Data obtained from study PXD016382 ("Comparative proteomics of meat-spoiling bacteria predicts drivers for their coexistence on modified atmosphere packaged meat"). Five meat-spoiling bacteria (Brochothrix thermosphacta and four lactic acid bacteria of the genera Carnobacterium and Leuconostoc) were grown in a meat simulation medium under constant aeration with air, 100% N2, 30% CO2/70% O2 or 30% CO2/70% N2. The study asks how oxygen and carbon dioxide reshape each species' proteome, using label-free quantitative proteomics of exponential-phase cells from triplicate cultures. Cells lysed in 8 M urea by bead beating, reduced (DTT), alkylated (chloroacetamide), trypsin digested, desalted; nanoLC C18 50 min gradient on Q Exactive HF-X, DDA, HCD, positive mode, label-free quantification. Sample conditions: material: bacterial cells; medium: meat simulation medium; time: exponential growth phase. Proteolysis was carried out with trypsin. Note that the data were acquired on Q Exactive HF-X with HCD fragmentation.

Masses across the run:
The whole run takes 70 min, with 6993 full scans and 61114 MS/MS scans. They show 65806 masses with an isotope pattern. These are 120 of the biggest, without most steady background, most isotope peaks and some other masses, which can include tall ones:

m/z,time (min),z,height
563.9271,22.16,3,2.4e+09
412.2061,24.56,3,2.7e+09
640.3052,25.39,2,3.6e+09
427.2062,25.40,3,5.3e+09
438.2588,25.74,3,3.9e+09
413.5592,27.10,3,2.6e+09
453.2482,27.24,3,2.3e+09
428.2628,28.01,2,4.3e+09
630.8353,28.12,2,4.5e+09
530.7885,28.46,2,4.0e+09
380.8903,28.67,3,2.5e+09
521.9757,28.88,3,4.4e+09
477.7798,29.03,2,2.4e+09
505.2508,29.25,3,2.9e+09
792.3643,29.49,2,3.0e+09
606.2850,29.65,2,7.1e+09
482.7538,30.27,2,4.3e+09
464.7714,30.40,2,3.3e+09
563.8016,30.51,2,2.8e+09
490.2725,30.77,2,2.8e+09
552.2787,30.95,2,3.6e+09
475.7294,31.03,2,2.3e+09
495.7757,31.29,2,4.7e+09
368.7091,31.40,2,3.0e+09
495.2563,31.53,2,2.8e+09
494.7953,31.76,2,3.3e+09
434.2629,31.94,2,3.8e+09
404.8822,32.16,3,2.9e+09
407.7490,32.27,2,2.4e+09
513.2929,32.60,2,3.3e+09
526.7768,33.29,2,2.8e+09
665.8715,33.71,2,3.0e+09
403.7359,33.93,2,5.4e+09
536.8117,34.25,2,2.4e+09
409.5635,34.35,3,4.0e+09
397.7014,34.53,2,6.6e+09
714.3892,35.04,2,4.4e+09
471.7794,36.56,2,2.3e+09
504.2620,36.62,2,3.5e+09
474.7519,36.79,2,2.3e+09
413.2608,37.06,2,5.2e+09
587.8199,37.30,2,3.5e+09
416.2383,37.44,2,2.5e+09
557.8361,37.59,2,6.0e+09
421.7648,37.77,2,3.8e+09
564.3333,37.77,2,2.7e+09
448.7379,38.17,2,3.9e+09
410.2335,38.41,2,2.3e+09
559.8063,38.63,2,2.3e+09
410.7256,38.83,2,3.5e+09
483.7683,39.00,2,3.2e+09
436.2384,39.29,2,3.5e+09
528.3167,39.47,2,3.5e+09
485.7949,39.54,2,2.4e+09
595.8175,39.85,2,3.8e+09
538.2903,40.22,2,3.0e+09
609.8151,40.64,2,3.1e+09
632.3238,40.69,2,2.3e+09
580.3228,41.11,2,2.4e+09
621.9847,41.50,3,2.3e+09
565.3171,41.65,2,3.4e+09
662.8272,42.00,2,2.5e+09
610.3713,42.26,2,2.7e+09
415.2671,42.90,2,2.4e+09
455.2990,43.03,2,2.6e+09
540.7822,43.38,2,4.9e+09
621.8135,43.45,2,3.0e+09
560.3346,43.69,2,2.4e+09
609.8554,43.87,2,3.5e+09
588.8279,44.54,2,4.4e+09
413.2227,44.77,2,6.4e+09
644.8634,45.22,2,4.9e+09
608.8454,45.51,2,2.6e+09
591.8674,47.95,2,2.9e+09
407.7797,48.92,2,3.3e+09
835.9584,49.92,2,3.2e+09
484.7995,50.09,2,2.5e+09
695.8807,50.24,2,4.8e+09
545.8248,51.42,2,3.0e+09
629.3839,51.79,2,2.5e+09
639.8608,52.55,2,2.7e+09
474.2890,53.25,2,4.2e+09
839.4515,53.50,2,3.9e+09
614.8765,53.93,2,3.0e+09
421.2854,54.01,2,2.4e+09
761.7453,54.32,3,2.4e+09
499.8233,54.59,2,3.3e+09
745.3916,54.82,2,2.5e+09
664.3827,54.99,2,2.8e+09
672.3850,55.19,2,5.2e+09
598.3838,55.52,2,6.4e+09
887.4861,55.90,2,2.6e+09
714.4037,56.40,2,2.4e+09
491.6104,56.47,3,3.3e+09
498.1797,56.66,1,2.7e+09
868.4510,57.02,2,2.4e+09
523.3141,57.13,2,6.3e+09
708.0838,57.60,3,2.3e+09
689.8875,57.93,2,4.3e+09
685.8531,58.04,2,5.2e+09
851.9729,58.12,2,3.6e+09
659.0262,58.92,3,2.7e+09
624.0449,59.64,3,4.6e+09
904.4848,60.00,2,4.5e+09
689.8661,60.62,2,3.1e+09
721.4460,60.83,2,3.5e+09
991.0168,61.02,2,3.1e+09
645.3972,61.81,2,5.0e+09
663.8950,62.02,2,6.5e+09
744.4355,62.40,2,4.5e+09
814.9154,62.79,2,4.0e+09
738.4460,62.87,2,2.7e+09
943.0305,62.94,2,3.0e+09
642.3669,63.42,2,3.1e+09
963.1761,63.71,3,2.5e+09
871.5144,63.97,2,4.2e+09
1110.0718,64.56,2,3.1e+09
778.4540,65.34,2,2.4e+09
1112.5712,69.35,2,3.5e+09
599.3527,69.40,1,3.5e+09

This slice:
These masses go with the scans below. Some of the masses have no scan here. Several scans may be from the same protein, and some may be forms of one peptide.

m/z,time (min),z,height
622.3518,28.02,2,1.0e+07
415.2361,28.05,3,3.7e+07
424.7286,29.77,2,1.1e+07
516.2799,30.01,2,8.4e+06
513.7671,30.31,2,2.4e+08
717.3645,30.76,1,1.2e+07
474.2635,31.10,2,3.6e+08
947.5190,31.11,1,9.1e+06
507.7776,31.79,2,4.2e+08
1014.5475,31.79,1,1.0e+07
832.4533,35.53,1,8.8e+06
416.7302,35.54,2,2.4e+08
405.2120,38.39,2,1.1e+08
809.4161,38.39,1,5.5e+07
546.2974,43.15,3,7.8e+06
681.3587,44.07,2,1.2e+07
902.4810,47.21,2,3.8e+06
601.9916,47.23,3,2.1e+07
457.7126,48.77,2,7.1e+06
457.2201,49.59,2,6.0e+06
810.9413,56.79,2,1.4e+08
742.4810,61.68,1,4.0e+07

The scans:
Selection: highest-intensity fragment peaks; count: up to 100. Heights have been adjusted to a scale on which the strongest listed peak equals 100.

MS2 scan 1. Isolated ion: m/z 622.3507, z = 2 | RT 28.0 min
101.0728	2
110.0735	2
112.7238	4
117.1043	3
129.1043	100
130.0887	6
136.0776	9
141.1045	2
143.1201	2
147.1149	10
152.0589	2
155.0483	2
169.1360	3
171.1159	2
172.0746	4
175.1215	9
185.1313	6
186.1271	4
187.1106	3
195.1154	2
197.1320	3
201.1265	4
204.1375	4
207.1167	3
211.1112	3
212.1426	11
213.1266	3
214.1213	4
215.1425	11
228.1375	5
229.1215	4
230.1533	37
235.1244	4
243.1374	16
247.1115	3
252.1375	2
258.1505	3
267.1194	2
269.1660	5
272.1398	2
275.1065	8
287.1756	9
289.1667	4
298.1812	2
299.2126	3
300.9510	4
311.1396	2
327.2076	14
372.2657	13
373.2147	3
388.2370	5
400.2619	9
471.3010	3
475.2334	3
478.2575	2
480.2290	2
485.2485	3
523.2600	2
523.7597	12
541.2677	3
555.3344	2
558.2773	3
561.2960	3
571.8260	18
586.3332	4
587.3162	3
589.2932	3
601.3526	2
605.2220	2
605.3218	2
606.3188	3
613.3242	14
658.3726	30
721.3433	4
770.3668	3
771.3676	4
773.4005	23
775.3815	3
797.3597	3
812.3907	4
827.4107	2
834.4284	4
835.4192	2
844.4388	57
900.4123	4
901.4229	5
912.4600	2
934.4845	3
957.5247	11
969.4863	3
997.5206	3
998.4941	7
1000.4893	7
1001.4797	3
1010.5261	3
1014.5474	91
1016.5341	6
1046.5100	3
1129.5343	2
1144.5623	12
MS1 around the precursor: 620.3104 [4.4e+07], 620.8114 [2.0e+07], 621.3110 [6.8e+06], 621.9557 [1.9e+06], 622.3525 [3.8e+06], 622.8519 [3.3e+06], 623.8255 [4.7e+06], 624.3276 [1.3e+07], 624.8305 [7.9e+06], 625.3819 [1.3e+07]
Ranking: {"TKGIADGNVVNR": "99%"}
From: Aspartyl-tRNA amidotransferase (CKN69_09715, A0A2R7ZZX7)
Identified fragments: 143.1201: int GI-CO, 171.1159: int GI, 172.0746: int GN, 175.1215: y1, 185.1313: int IA, 186.1271: int KG, 212.1426: b2-H2O, 213.1266: b2-NH3, 214.1213: int NV, 230.1533: b2, 269.1660: b3-H2O, 272.1398: y2-NH3, 287.1756: b3, 289.1667: y2, 299.2126: int KGI, 372.2657: a4, 388.2370: y3, 400.2619: b4, 471.3010: b5, 571.8260: y11++, 586.3332: b6, 601.3526: y5, 658.3726: y6, 773.4005: y7, 827.4107: y8-NH3, 844.4388: y8, 957.5247: y9, 997.5206: y10-NH3, 1014.5474: y10

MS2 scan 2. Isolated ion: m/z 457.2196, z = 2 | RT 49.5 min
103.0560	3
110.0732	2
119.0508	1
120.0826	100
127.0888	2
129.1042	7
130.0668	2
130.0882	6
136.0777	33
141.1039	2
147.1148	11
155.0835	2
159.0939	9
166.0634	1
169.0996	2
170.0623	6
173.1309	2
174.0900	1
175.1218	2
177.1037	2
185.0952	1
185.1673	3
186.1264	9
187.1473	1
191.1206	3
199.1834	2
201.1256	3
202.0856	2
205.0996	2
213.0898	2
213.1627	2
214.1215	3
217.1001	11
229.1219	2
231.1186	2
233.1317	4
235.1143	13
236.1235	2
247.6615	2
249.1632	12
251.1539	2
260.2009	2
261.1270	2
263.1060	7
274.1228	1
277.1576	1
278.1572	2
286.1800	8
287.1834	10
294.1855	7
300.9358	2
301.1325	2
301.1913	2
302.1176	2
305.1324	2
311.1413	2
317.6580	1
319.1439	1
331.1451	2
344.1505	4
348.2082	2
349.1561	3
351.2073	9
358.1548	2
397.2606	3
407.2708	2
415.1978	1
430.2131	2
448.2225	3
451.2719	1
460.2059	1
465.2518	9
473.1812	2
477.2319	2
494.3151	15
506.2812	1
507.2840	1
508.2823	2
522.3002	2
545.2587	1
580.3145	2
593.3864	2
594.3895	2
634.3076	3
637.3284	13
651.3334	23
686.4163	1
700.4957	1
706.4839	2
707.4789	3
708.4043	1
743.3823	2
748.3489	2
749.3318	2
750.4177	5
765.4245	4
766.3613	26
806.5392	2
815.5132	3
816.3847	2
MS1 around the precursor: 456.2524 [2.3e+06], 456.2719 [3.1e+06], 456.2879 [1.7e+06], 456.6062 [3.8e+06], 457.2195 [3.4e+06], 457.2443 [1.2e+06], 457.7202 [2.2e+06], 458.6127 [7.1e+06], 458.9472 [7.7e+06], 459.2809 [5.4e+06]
Ranking: {"FDWNGFK": "99%"}
From: Lipoprotein (CKN69_01035, A0A2R8A0K4)
Identified fragments: 120.0826: immonium F, 129.1042: y1-H2O, 130.0882: y1-NH3, 147.1148: y1, 159.0939: immonium W, 177.1037: int GF-CO, 205.0996: int GF, 233.1317: y4++, 263.1060: b2, 274.1228: int DW-CO, 277.1576: y2-NH3, 294.1855: y2, 301.1325: int WN, 302.1176: int DW, 317.6580: y5-NH3++, 319.1439: int NGF, 351.2073: y3, 358.1548: int WNG, 448.2225: y4-NH3, 465.2518: y4, 473.1812: int DWNG, 634.3076: y5-NH3, 651.3334: y5, 748.3489: y6-H2O, 749.3318: y6-NH3, 766.3613: y6
Probably mixed in: NVNSFVLVPHIK [z=3] - 214.1215: b2, 260.2009: y2, 397.2606: y3, 415.1978: b4, 494.3151: y4, 593.3864: y5

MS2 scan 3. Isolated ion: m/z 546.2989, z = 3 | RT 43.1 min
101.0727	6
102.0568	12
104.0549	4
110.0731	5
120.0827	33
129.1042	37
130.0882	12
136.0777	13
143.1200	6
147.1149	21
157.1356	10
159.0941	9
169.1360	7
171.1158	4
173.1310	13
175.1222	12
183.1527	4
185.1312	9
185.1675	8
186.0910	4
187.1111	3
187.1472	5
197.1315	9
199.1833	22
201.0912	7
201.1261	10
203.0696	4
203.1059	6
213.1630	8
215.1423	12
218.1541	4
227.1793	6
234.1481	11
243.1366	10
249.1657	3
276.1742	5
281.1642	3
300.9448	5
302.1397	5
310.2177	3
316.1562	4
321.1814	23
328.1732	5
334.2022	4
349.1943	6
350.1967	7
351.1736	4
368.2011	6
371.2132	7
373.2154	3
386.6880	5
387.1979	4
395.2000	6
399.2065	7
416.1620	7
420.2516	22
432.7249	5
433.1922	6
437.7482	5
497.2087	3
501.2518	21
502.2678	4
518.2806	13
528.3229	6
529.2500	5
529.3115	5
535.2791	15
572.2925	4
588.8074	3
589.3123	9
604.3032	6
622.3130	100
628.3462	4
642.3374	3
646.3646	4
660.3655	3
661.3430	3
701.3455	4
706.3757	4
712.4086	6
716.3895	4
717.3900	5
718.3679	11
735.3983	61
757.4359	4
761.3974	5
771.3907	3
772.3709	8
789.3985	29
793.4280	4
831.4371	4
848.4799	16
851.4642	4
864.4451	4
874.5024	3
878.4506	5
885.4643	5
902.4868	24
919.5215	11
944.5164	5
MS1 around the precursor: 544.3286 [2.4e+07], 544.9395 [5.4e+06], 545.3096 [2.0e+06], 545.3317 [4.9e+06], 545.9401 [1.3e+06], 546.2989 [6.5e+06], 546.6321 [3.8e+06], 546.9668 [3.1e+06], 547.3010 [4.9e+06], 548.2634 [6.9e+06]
Ranking: {"FKQNAEALISDVSSK": "99%"}
From: Lipoprotein (CKN69_01035, A0A2R8A0K4)
Identified fragments: 101.0727: immonium Q, 102.0568: immonium E, 120.0827: immonium F, 129.1042: y1-H2O, 130.0882: y1-NH3, 147.1149: y1, 157.1356: int AL-CO, 173.1310: int IS-CO, 185.1312: int AL, 186.0910: int NA, 187.1111: int VS, 199.1833: int LI-CO, 201.0912: int AE, 201.1261: int IS, 203.0696: int SD, 227.1793: int LI, 234.1481: y2, 276.1742: b2, 302.1397: int SDV, 316.1562: int ISD, 321.1814: y3, 351.1736: b6-NH3++, 368.2011: y7++, 386.6880: b7-NH3++, 395.2000: b7++, 420.2516: y4, 501.2518: b4-NH3, 518.2806: b4, 535.2791: y5, 572.2925: b5-NH3, 589.3123: b5, 604.3032: y6-H2O, 622.3130: y6, 717.3900: y7-H2O, 718.3679: y7-NH3, 735.3983: y7, 771.3907: b7-H2O, 772.3709: b7-NH3, 789.3985: b7, 848.4799: y8, 885.4643: b8-NH3, 902.4868: b8, 919.5215: y9

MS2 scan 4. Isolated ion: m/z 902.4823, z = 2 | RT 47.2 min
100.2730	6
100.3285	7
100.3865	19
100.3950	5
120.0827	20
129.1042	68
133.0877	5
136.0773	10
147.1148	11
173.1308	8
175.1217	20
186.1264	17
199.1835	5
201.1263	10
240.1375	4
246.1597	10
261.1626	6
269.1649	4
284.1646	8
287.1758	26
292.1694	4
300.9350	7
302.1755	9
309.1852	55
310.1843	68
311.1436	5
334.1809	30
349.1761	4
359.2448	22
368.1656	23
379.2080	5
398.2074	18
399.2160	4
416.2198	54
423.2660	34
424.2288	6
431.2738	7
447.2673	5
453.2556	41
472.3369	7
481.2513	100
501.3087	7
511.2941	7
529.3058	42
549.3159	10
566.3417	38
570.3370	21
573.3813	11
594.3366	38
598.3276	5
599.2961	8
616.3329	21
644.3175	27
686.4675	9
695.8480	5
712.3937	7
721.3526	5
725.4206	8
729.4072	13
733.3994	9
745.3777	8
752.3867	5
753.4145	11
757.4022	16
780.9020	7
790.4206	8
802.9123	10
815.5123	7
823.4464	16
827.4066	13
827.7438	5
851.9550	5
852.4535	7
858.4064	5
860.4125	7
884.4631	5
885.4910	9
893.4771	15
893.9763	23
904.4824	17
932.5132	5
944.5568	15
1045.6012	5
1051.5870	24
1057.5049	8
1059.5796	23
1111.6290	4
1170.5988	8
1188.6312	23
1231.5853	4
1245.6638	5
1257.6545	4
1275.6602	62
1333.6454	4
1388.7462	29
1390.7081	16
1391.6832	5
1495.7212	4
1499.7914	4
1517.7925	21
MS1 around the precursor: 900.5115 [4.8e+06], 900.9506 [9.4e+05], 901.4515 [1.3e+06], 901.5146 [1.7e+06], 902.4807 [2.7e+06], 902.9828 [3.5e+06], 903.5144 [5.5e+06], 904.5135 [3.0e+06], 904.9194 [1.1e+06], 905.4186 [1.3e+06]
Ranking: {"TGKELSEDEELTILAR": "99%"}
From: Aspartyl-tRNA amidotransferase (CKN69_09715, A0A2R7ZZX7)
Identified fragments: 175.1217: y1, 246.1597: y2, 269.1649: b3-H2O, 287.1758: b3, 359.2448: y3, 398.2074: b4-H2O, 416.2198: b4, 501.3087: a5, 511.2941: b5-H2O, 529.3058: b5, 573.3813: y5, 598.3276: b6-H2O, 616.3329: b6, 686.4675: y6, 745.3777: b7, 815.5123: y7, 823.4464: y14++, 851.9550: y15++, 852.4535: y15++ iso1, 860.4125: b8, 893.4771: parent-H2O++, 893.9763: parent-NH3++, 944.5568: y8, 1059.5796: y9, 1188.6312: y10, 1231.5853: b11, 1257.6545: y11-H2O, 1275.6602: y11, 1388.7462: y12, 1499.7914: y13-H2O, 1517.7925: y13

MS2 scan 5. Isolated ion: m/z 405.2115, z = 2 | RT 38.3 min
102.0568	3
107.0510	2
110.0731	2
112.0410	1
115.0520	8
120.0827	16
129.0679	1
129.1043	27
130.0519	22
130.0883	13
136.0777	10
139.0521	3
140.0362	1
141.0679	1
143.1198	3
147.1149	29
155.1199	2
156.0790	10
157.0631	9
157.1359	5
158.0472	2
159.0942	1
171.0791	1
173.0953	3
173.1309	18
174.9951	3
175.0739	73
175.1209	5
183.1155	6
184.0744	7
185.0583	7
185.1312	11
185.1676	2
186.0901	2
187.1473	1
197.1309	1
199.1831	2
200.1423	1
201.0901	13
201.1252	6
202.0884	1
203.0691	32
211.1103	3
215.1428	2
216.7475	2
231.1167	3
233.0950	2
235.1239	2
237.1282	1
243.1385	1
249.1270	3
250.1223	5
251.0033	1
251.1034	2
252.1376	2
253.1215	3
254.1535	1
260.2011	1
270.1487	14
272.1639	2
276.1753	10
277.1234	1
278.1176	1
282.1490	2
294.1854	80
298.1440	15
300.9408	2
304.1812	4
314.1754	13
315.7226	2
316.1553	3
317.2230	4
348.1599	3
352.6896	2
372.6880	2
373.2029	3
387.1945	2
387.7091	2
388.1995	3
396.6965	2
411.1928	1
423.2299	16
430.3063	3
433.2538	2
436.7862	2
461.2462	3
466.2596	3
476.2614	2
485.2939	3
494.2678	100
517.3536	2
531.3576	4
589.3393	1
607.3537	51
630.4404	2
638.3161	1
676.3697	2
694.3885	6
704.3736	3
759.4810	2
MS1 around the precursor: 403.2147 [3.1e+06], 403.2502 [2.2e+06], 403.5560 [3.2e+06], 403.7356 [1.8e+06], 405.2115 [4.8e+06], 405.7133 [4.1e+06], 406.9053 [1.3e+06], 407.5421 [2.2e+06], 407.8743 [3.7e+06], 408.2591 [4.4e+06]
Ranking: {"DSLAEFK": "99%"}
From: Aspartyl-tRNA amidotransferase (CKN69_09715, A0A2R7ZZX7)
Identified fragments: 102.0568: immonium E, 120.0827: immonium F, 129.1043: y1-H2O, 130.0883: y1-NH3, 147.1149: y1, 157.1359: int LA-CO, 173.0953: int AE-CO, 173.1309: int SL-CO, 175.0739: a2, 183.1155: int SL-H2O, 185.0583: b2-H2O, 185.1312: int LA, 201.0901: int AE, 201.1252: int SL, 203.0691: b2, 249.1270: int EF-CO, 254.1535: int SLA-H2O, 272.1639: int SLA, 276.1753: y2-H2O, 277.1234: int EF, 294.1854: y2, 298.1440: b3-H2O, 304.1812: y5++, 314.1754: int LAE, 316.1553: b3, 348.1599: int AEF, 387.1945: b4, 396.6965: parent-NH3++, 423.2299: y3, 461.2462: int LAEF, 476.2614: y4-H2O, 494.2678: y4, 589.3393: y5-H2O, 607.3537: y5, 676.3697: y6-H2O, 694.3885: y6

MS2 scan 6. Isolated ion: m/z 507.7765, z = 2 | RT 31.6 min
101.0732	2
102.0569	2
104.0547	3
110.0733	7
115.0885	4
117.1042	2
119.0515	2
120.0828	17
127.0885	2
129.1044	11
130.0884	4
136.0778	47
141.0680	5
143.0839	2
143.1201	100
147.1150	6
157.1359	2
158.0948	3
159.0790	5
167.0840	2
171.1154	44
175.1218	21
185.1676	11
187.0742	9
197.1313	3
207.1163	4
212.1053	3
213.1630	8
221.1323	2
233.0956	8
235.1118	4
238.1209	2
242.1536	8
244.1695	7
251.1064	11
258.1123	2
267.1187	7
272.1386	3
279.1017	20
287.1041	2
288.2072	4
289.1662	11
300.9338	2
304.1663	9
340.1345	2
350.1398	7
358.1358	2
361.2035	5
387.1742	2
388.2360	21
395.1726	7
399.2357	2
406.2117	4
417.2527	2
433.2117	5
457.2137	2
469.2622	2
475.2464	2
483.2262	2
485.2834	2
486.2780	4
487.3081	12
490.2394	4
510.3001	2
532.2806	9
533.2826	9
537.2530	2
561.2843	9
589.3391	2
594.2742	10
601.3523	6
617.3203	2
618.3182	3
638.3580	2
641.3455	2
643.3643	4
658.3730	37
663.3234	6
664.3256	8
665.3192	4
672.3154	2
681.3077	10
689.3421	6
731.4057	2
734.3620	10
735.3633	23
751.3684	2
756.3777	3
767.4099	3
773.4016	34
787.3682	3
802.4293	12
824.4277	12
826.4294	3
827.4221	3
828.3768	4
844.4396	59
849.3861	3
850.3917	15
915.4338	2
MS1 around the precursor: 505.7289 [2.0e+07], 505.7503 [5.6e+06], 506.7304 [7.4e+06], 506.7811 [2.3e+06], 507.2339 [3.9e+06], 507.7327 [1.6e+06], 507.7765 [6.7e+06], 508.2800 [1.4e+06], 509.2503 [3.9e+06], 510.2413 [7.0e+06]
Compared with scan 1, the neutral mass is about 229.15 Da lighter. Recurring here: that scan's y1, y2, y3, y5, y6, y7 and y8. Moved by the same mass: that scan's b4 to 171.1154 (b2 here), b5 to 242.1536 (b3 here).
Ranking: {"GIADGNVVNR": "99%"}
From: Aspartyl-tRNA amidotransferase (CKN69_09715, A0A2R7ZZX7)
Identified fragments: 143.1201: a2, 158.0948: y1-NH3, 159.0790: int AD-CO, 171.1154: b2, 175.1218: y1, 187.0742: int AD, 242.1536: b3, 272.1386: y2-NH3, 287.1041: int DGN, 289.1662: y2, 388.2360: y3, 487.3081: y4, 601.3523: y5, 641.3455: y6-NH3, 658.3730: y6, 756.3777: y7-NH3, 773.4016: y7, 826.4294: y8-H2O, 844.4396: y8
Probably mixed in: YDAMVEER [z=2] - 279.1017: b2, 304.1663: y2, 350.1398: b3, 433.2117: y3, 532.2806: y4, 663.3234: y5, 734.3620: y6, 849.3861: y7

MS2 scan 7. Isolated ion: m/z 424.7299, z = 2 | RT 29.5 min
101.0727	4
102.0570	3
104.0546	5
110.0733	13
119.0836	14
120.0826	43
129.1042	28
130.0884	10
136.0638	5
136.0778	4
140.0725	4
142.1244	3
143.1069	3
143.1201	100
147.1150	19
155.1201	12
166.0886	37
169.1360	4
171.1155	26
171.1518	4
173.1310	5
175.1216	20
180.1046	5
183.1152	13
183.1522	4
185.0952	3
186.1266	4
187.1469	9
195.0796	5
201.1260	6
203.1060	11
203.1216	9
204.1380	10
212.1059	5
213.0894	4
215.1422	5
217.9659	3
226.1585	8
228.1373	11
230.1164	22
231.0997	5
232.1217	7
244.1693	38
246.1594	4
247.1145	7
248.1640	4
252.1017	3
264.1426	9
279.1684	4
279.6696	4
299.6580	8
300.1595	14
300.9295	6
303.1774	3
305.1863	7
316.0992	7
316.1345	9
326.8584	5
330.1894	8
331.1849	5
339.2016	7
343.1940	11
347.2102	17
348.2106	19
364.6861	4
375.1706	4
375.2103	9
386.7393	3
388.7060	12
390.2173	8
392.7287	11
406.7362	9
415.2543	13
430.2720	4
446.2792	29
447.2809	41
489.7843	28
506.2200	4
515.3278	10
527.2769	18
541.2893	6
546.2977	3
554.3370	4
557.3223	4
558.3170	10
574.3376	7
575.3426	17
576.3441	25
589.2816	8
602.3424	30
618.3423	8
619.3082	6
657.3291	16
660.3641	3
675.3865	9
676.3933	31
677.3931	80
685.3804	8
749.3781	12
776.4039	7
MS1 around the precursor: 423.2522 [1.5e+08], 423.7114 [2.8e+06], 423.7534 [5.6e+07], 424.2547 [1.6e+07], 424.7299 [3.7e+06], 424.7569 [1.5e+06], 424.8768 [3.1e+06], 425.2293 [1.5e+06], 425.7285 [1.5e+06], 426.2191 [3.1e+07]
Ranking: {"VM[Oxidation]GAVMPK": "90%"}
From: Aspartyl-tRNA amidotransferase (CKN69_09715, A0A2R7ZZX7)
Identified fragments: 104.0546: immonium M, 129.1042: y1-H2O, 130.0884: y1-NH3, 147.1150: y1, 183.1152: b2-CH4SO, 226.1585: y2-H2O, 244.1693: y2, 247.1145: b2, 375.1706: b4, 375.2103: y3, 392.7287: parent-CH4SO++, 541.2893: b6-CH4SO, 602.3424: y6, 685.3804: y7-CH4SO, 749.3781: y7
Probably mixed in: GITQVTAR [z=2] - 171.1155: b2, 175.1216: y1, 246.1594: y2, 347.2102: y3, 446.2792: y4, 574.3376: y5, 675.3865: y6

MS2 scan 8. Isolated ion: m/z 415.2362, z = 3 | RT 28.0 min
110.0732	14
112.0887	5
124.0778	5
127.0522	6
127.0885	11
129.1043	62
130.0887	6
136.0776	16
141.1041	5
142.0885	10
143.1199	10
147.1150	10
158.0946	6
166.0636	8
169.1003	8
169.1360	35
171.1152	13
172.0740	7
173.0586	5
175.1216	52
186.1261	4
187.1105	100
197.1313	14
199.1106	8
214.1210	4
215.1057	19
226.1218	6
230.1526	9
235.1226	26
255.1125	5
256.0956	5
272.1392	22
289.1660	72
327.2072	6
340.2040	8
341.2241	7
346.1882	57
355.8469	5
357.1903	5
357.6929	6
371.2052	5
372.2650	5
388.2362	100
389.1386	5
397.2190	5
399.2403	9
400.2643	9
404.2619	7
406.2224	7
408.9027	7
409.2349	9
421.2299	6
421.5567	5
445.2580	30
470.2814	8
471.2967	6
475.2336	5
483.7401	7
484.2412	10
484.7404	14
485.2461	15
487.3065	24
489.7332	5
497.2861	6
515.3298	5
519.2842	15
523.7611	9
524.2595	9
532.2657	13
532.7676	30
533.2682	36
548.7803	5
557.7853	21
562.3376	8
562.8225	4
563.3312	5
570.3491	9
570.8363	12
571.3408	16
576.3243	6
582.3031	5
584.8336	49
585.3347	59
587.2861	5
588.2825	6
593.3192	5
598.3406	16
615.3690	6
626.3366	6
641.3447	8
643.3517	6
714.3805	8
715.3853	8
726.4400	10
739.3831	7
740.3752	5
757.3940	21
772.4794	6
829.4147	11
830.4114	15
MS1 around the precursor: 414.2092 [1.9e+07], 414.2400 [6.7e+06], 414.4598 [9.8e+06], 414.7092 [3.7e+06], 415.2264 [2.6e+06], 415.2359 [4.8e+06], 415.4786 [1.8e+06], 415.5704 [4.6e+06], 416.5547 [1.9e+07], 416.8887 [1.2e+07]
Same neutral mass as scan 1, at another charge and at about the same time. Recurring here: scan 1's b2, b4, b5, y1, y2 and y3.
Ranking: {"TKGIADGNVVNR": "98%"}
From: Aspartyl-tRNA amidotransferase (CKN69_09715, A0A2R7ZZX7)
Identified fragments: 112.0887: immonium R-NH3, 158.0946: y1-NH3, 175.1216: y1, 230.1526: b2, 272.1392: y2-NH3, 289.1660: y2, 371.2052: y3-NH3, 372.2650: a4, 388.2362: y3, 400.2643: b4, 409.2349: parent-H2O+++, 470.2814: y4-NH3, 471.2967: b5, 487.3065: y4, 562.8225: y11-H2O++, 641.3447: y6-NH3, 643.3517: b7, 739.3831: b8-H2O, 740.3752: b8-NH3, 757.3940: b8

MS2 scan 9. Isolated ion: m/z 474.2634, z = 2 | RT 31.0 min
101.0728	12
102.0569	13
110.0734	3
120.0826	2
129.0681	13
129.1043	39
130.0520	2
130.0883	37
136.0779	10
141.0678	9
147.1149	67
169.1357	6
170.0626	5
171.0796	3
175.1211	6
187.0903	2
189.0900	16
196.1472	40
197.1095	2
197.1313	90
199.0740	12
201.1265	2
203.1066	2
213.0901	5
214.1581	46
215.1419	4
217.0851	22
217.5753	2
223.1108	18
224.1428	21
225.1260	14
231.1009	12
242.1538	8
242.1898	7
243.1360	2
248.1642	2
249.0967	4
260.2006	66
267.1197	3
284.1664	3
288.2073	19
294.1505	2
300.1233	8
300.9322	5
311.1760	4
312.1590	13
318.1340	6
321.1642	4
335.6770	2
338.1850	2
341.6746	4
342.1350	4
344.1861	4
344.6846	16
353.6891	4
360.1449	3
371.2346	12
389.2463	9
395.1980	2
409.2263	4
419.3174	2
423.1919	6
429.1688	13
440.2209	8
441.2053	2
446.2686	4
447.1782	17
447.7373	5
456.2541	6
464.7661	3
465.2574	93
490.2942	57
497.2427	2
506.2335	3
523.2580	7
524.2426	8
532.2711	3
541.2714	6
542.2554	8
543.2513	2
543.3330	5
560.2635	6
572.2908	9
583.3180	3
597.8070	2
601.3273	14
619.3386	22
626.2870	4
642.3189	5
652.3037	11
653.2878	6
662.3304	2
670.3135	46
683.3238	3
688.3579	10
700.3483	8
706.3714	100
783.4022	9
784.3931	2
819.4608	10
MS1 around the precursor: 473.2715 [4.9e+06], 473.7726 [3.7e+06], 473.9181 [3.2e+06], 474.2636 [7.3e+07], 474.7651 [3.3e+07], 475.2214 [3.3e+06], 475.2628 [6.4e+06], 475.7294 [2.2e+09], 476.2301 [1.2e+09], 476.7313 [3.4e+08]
Ranking: {"QLSETEIK": "99%"}
From: Aspartyl-tRNA amidotransferase (CKN69_09715, A0A2R7ZZX7)
Identified fragments: 101.0728: a1, 102.0569: immonium E, 129.1043: y1-H2O, 130.0883: y1-NH3, 147.1149: y1, 189.0900: int SE-CO, 199.0740: int SE-H2O, 201.1265: int LS, 203.1066: int ET-CO, 213.0901: int ET-H2O, 214.1581: a2, 215.1419: int EI-CO, 217.0851: int SE, 224.1428: b2-H2O, 225.1260: b2-NH3, 231.1009: int ET, 242.1538: b2, 242.1898: y2-H2O, 243.1360: int EI, 260.2006: y2, 300.1233: int SET-H2O, 311.1760: b3-H2O, 312.1590: b3-NH3, 318.1340: int SET, 342.1350: int ETE-H2O, 344.1861: int TEI, 344.6846: y6-H2O++, 353.6891: y6++, 360.1449: int ETE, 371.2346: y3-H2O, 389.2463: y3, 440.2209: b4-H2O, 441.2053: b4-NH3, 447.1782: int SETE, 465.2574: parent-H2O++, 490.2942: y4, 541.2714: b5-H2O, 542.2554: b5-NH3, 601.3273: y5-H2O, 619.3386: y5, 670.3135: b6-H2O, 688.3579: y6-H2O, 706.3714: y6, 783.4022: b7-H2O, 819.4608: y7

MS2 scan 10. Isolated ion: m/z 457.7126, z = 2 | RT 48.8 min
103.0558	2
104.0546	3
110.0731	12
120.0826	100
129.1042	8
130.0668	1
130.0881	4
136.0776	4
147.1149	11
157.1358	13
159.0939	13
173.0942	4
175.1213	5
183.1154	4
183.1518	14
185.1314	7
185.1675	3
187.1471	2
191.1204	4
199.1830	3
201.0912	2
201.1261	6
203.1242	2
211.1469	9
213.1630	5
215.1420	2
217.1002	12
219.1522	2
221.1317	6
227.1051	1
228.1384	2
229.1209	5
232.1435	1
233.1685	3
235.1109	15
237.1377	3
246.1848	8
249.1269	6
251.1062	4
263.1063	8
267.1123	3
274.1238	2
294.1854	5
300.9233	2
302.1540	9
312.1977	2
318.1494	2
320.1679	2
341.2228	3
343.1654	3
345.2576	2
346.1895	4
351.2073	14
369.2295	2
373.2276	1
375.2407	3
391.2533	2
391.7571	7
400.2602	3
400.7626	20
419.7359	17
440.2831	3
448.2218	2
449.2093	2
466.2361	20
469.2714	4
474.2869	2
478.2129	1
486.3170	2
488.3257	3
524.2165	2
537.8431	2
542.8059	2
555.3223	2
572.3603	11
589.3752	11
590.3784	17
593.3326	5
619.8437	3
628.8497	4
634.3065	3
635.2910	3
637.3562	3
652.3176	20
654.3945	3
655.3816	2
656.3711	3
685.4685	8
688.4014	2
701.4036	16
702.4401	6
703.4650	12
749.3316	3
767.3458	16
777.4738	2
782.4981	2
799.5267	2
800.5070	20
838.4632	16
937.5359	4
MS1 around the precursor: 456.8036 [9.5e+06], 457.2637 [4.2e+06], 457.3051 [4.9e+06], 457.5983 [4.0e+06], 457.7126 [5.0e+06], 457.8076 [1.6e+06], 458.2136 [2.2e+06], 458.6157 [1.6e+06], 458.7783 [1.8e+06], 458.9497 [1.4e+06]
Compared with scan 2, this peptide measures about 0.99 Da heavier. Shared peaks include that scan's b2, y1, y2 and y3. Shifted by that mass: scan 2's y4 to 466.2361, y5 to 652.3176, y6 to 767.3458.
Ranking: {"FDWN[Deamidated]GFK": "99%"}
From: Lipoprotein (CKN69_01035, A0A2R8A0K4)
Identified fragments: 120.0826: immonium F, 129.1042: y1-H2O, 130.0881: y1-NH3, 147.1149: y1, 159.0939: immonium W, 235.1109: a2, 263.1063: b2, 294.1854: y2, 318.1494: y5-NH3++, 351.2073: y3, 448.2218: y4-H2O, 449.2093: y4-NH3, 466.2361: y4, 635.2910: y5-NH3, 652.3176: y5, 749.3316: y6-H2O, 767.3458: y6

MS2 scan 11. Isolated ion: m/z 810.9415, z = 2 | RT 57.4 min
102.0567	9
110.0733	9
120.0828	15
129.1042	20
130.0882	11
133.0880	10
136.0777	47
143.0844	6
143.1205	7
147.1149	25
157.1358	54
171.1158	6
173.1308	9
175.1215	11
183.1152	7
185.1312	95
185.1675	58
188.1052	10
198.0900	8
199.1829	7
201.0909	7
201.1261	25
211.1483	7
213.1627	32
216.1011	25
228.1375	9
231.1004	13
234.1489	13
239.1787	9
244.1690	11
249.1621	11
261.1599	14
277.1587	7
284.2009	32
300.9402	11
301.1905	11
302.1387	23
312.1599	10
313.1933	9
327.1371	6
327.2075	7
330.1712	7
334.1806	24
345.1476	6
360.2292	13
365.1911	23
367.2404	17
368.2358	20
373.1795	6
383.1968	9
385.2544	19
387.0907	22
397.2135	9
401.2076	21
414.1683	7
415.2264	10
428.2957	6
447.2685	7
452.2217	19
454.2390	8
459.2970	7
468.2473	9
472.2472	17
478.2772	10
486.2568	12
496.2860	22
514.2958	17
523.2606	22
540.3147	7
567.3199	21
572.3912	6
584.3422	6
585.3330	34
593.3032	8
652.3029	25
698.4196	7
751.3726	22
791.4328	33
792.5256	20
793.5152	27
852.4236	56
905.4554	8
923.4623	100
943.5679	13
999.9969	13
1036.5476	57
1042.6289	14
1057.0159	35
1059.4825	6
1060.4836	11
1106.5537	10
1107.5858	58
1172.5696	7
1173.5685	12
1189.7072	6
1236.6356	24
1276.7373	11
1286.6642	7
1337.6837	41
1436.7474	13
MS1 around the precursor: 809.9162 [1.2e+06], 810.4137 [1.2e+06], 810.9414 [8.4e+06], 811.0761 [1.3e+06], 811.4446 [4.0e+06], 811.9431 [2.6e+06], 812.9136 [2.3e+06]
Ranking: {"AIVTEAIATVEASSMK": "99%"}
From: Aspartyl-tRNA amidotransferase (CKN69_09715, A0A2R7ZZX7)
Identified fragments: 102.0567: immonium E, 129.1042: y1-H2O, 130.0882: y1-NH3, 147.1149: y1, 157.1358: a2, 173.1308: int VT-CO, 183.1152: int VT-H2O, 185.1312: b2, 185.1675: int IV-CO, 201.0909: int EA, 201.1261: int VT, 213.1627: int IV, 231.1004: int TE, 284.2009: b3, 302.1387: int TEA, 312.1599: int VTE-H2O, 330.1712: int VTE, 365.1911: y3, 367.2404: b4-H2O, 385.2544: b4, 401.2076: int VTEA, 415.2264: int TEAI, 452.2217: y4, 496.2860: b5-H2O, 514.2958: b5, 523.2606: y5, 567.3199: b6-H2O, 585.3330: b6, 652.3029: y6, 698.4196: b7, 751.3726: y7, 852.4236: y8, 905.4554: y9-H2O, 923.4623: y9, 1036.5476: y10, 1107.5858: y11, 1236.6356: y12, 1337.6837: y13, 1436.7474: y14

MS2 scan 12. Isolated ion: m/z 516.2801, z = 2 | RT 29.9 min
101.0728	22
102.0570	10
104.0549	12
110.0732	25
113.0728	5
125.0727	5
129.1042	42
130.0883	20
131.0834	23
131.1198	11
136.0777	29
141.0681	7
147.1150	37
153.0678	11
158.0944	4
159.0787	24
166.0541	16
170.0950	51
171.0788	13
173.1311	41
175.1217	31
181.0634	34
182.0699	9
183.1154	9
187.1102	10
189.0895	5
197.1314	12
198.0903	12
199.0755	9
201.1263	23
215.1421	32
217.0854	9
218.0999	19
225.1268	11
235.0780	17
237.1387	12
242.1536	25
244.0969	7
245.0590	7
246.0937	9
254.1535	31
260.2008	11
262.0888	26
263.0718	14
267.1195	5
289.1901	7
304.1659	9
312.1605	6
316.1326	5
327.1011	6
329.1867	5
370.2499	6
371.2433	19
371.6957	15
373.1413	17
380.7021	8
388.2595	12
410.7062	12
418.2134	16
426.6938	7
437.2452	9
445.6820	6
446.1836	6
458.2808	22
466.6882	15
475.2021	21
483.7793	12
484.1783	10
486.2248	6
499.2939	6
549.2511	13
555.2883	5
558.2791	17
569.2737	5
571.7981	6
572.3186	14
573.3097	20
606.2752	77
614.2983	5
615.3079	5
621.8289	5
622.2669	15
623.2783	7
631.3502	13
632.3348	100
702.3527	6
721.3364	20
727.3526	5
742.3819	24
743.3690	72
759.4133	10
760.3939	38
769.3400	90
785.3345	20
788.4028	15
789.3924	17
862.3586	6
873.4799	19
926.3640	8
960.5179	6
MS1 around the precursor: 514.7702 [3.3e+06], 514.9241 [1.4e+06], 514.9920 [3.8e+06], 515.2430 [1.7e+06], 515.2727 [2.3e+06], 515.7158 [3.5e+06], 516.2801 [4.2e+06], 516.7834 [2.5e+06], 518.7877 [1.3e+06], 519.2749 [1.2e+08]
Ranking: {"ASLQN[Deamidated]EQIK": "95%"}
From: Aspartyl-tRNA amidotransferase (CKN69_09715, A0A2R7ZZX7)
Identified fragments: 101.0728: immonium Q, 102.0570: immonium E, 129.1042: y1-H2O, 130.0883: y1-NH3, 131.0834: a2, 141.0681: b2-H2O, 147.1150: y1, 159.0787: b2, 254.1535: b3-H2O, 260.2008: y2, 329.1867: int SLQ, 370.2499: y3-H2O, 371.6957: y6-H2O++, 373.1413: int QN[Deamidated]E, 380.7021: y6++, 388.2595: y3, 437.2452: y7++, 486.2248: int LQN[Deamidated]E, 499.2939: y4-H2O, 615.3079: y5-NH3, 632.3348: y5, 742.3819: y6-H2O, 743.3690: y6-NH3, 760.3939: y6, 873.4799: y7, 960.5179: y8

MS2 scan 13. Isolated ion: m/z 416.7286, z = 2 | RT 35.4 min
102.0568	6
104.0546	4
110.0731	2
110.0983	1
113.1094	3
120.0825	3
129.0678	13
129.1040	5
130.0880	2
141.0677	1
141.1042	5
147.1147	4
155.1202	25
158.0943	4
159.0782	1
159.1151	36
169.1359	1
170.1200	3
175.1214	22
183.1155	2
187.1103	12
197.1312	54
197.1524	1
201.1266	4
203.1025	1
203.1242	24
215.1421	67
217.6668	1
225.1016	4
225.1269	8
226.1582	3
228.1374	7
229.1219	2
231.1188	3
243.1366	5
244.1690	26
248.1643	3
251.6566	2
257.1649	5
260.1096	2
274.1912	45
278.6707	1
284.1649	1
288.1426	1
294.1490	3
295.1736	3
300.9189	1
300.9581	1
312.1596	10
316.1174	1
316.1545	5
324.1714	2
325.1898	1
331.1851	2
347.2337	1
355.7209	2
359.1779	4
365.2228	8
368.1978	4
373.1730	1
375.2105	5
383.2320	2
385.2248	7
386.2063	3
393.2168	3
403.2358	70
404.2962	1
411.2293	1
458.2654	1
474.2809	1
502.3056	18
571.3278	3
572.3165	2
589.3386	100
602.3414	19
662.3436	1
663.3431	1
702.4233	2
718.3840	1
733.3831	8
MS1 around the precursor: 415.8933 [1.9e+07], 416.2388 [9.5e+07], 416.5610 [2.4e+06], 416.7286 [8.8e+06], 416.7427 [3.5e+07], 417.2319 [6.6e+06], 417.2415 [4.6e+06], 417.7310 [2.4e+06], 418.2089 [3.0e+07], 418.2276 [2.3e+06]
Relative to scan 7, this peptide measures about 16.00 Da lighter. Recurring here: that scan's y1, y2, y3 and y6. Moved by the same mass: scan 7's b2 to 231.1188, b4 to 359.1779, y7 to 733.3831.
Ranking: {"VMGAVMPK": "90%"}
From: Aspartyl-tRNA amidotransferase (CKN69_09715, A0A2R7ZZX7)
Identified fragments: 104.0546: immonium M, 129.1040: y1-H2O, 130.0880: y1-NH3, 147.1147: y1, 203.1242: a2, 226.1582: y2-H2O, 231.1188: b2, 244.1690: y2, 288.1426: b3, 331.1851: a4, 359.1779: b4, 375.2105: y3, 474.2809: y4, 602.3414: y6, 733.3831: y7

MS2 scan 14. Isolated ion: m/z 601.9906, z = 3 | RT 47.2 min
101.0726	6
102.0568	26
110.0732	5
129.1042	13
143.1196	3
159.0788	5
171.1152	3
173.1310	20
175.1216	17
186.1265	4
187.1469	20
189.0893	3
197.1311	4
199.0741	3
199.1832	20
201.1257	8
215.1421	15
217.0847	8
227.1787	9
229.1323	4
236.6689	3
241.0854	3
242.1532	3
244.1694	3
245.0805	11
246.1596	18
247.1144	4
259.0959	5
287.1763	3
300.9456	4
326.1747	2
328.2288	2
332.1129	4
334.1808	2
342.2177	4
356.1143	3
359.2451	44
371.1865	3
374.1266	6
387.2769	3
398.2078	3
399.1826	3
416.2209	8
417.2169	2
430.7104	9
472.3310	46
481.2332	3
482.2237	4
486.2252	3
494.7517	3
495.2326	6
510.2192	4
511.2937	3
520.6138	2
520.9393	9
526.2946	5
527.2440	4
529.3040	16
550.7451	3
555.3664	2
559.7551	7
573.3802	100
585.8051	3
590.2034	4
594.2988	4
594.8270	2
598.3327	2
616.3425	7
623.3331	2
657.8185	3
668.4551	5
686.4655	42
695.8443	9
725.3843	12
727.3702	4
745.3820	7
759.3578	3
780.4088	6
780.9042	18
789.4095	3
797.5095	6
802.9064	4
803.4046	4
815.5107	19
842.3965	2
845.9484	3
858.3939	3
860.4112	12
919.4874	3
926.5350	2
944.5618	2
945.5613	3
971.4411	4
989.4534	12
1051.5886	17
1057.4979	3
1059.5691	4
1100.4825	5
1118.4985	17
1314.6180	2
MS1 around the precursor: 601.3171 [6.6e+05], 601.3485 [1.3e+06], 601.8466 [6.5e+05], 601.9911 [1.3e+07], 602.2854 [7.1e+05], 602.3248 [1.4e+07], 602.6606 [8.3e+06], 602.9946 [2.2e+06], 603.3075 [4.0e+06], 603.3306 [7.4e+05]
The same neutral mass as scan 4, at another charge and at about the same time. Shared peaks include scan 4's b8, y1, y2, y3, y5, y6, y7 and y8.
Ranking: {"TGKELSEDEELTILAR": "99%"}
From: Aspartyl-tRNA amidotransferase (CKN69_09715, A0A2R7ZZX7)
Identified fragments: 102.0568: immonium E, 159.0788: b2, 173.1310: int LS-CO, 175.1216: y1, 186.1265: int GK, 187.1469: int LT-CO, 189.0893: int SE-CO, 197.1311: int LT-H2O, 199.0741: int SE-H2O, 199.1832: int IL-CO, 201.1257: int LS, 215.1421: int LT, 217.0847: int SE, 227.1787: int IL, 229.1323: y2-NH3, 236.6689: y4++, 241.0854: int EE-H2O, 245.0805: int ED, 246.1596: y2, 259.0959: int EE, 287.1763: b3, 328.2288: int LTI, 332.1129: int SED, 342.2177: y3-NH3, 356.1143: int EDE-H2O, 359.2451: y3, 374.1266: int EDE, 398.2078: b4-H2O, 416.2209: b4, 430.7104: b8++, 472.3310: y4, 486.2252: b9-H2O++, 495.2326: b9++, 511.2937: b5-H2O, 529.3040: b5, 550.7451: b10-H2O++, 555.3664: y5-H2O, 559.7551: b10++, 573.3802: y5, 598.3327: b6-H2O, 616.3425: b6, 657.8185: b12-H2O++, 668.4551: y6-H2O, 686.4655: y6, 727.3702: b7-H2O, 745.3820: b7, 815.5107: y7, 842.3965: b8-H2O, 860.4112: b8, 926.5350: y8-H2O, 944.5618: y8, 945.5613: y8 iso1, 971.4411: b9-H2O, 989.4534: b9, 1100.4825: b10-H2O, 1118.4985: b10, 1314.6180: b12-H2O

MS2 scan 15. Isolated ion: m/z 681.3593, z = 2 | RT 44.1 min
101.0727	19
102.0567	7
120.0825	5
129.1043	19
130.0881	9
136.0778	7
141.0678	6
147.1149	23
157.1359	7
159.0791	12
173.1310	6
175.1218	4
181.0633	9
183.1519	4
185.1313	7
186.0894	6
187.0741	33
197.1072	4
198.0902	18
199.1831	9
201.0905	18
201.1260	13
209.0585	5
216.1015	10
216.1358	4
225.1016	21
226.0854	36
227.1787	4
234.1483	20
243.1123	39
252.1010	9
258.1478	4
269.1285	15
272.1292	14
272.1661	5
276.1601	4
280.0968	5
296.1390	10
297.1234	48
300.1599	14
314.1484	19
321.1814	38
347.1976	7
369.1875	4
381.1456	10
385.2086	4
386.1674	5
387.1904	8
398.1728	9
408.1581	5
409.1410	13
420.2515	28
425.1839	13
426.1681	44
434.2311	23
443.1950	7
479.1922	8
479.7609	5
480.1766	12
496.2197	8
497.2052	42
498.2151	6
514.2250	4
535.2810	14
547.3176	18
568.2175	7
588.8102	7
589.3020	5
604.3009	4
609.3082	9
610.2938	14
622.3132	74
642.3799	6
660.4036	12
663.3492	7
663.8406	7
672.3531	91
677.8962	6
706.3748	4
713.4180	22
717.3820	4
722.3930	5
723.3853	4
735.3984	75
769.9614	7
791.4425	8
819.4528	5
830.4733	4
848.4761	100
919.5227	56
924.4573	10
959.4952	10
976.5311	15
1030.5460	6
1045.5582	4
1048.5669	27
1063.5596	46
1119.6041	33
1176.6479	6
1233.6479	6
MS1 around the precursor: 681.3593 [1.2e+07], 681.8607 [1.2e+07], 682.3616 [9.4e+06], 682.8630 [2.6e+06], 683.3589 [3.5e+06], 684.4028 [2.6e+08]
Relative to scan 3, the neutral mass is about 275.17 Da lighter. Recurring here: that scan's y1, y2, y3, y4, y5, y6, y7 and y9. Moved by the same mass: that scan's b4 to 243.1123 (b2 here), b5 to 314.1484 (b3 here).
Ranking: {"QNAEALISDVSSK": "99%"}
From: Lipoprotein (CKN69_01035, A0A2R8A0K4)
Identified fragments: 101.0727: a1, 102.0567: immonium E, 129.1043: y1-H2O, 130.0881: y1-NH3, 147.1149: y1, 157.1359: int AL-CO, 173.1310: int IS-CO, 185.1313: int AL, 186.0894: int NA, 199.1831: int LI-CO, 201.0905: int AE, 201.1260: int IS, 216.1358: y2-H2O, 225.1016: b2-H2O, 226.0854: b2-NH3, 227.1787: int LI, 234.1483: y2, 243.1123: b2, 272.1292: int AEA, 296.1390: b3-H2O, 297.1234: b3-NH3, 314.1484: b3, 321.1814: y3, 420.2515: y4, 425.1839: b4-H2O, 426.1681: b4-NH3, 443.1950: b4, 496.2197: b5-H2O, 497.2052: b5-NH3, 535.2810: y5, 604.3009: y6-H2O, 609.3082: b6-H2O, 610.2938: b6-NH3, 622.3132: y6, 672.3531: parent-H2O++, 717.3820: y7-H2O, 722.3930: b7-H2O, 735.3984: y7, 830.4733: y8-H2O, 919.5227: y9, 924.4573: b9-H2O, 1048.5669: y10, 1119.6041: y11, 1233.6479: y12
Probably mixed in: GEISQGMILSAEK [z=2] - 187.0741: b2, 276.1601: y2, 300.1599: b3, 347.1976: y3, 387.1904: b4, 434.2311: y4, 547.3176: y5, 660.4036: y6, 791.4425: y7, 976.5311: y9, 1063.5596: y10, 1176.6479: y11

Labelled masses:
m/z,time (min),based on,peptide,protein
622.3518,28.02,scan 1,TKGIADGNVVNR,Aspartyl-tRNA amidotransferase (A0A2R7ZZX7)
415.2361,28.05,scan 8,TKGIADGNVVNR,Aspartyl-tRNA amidotransferase (A0A2R7ZZX7)
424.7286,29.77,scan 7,VM[Oxidation]GAVMPK,Aspartyl-tRNA amidotransferase (A0A2R7ZZX7)
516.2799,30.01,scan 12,ASLQN[Deamidated]EQIK,Aspartyl-tRNA amidotransferase (A0A2R7ZZX7)
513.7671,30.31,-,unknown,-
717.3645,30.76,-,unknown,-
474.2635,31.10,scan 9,QLSETEIK,Aspartyl-tRNA amidotransferase (A0A2R7ZZX7)
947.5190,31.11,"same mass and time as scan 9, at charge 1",QLSETEIK,Aspartyl-tRNA amidotransferase (A0A2R7ZZX7)
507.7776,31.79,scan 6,GIADGNVVNR,Aspartyl-tRNA amidotransferase (A0A2R7ZZX7)
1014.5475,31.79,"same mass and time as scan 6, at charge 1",GIADGNVVNR,Aspartyl-tRNA amidotransferase (A0A2R7ZZX7)
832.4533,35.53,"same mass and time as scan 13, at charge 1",VMGAVMPK,Aspartyl-tRNA amidotransferase (A0A2R7ZZX7)
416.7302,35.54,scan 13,VMGAVMPK,Aspartyl-tRNA amidotransferase (A0A2R7ZZX7)
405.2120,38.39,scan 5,DSLAEFK,Aspartyl-tRNA amidotransferase (A0A2R7ZZX7)
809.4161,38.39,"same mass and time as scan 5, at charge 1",DSLAEFK,Aspartyl-tRNA amidotransferase (A0A2R7ZZX7)
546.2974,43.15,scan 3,FKQNAEALISDVSSK,Lipoprotein (A0A2R8A0K4)
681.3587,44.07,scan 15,QNAEALISDVSSK,Lipoprotein (A0A2R8A0K4)
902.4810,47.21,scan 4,TGKELSEDEELTILAR,Aspartyl-tRNA amidotransferase (A0A2R7ZZX7)
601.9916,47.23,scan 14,TGKELSEDEELTILAR,Aspartyl-tRNA amidotransferase (A0A2R7ZZX7)
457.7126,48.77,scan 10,FDWN[Deamidated]GFK,Lipoprotein (A0A2R8A0K4)
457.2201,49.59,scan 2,FDWNGFK,Lipoprotein (A0A2R8A0K4)
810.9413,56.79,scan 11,AIVTEAIATVEASSMK,Aspartyl-tRNA amidotransferase (A0A2R7ZZX7)
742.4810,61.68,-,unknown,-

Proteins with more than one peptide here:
- Scans 1, 4, 5, 6, 7, 8, 9, 11, 12, 13 and 14: 8 peptides of Aspartyl-tRNA amidotransferase (CKN69_09715, A0A2R7ZZX7). These scans cover residues 31-55, 62-68, 93-116 and 121-140 of its 147 residues.
- Scans 2, 3, 10 and 15: 3 peptides of Lipoprotein (CKN69_01035, A0A2R8A0K4). These scans cover residues 67-73 and 137-151 of its 196 residues.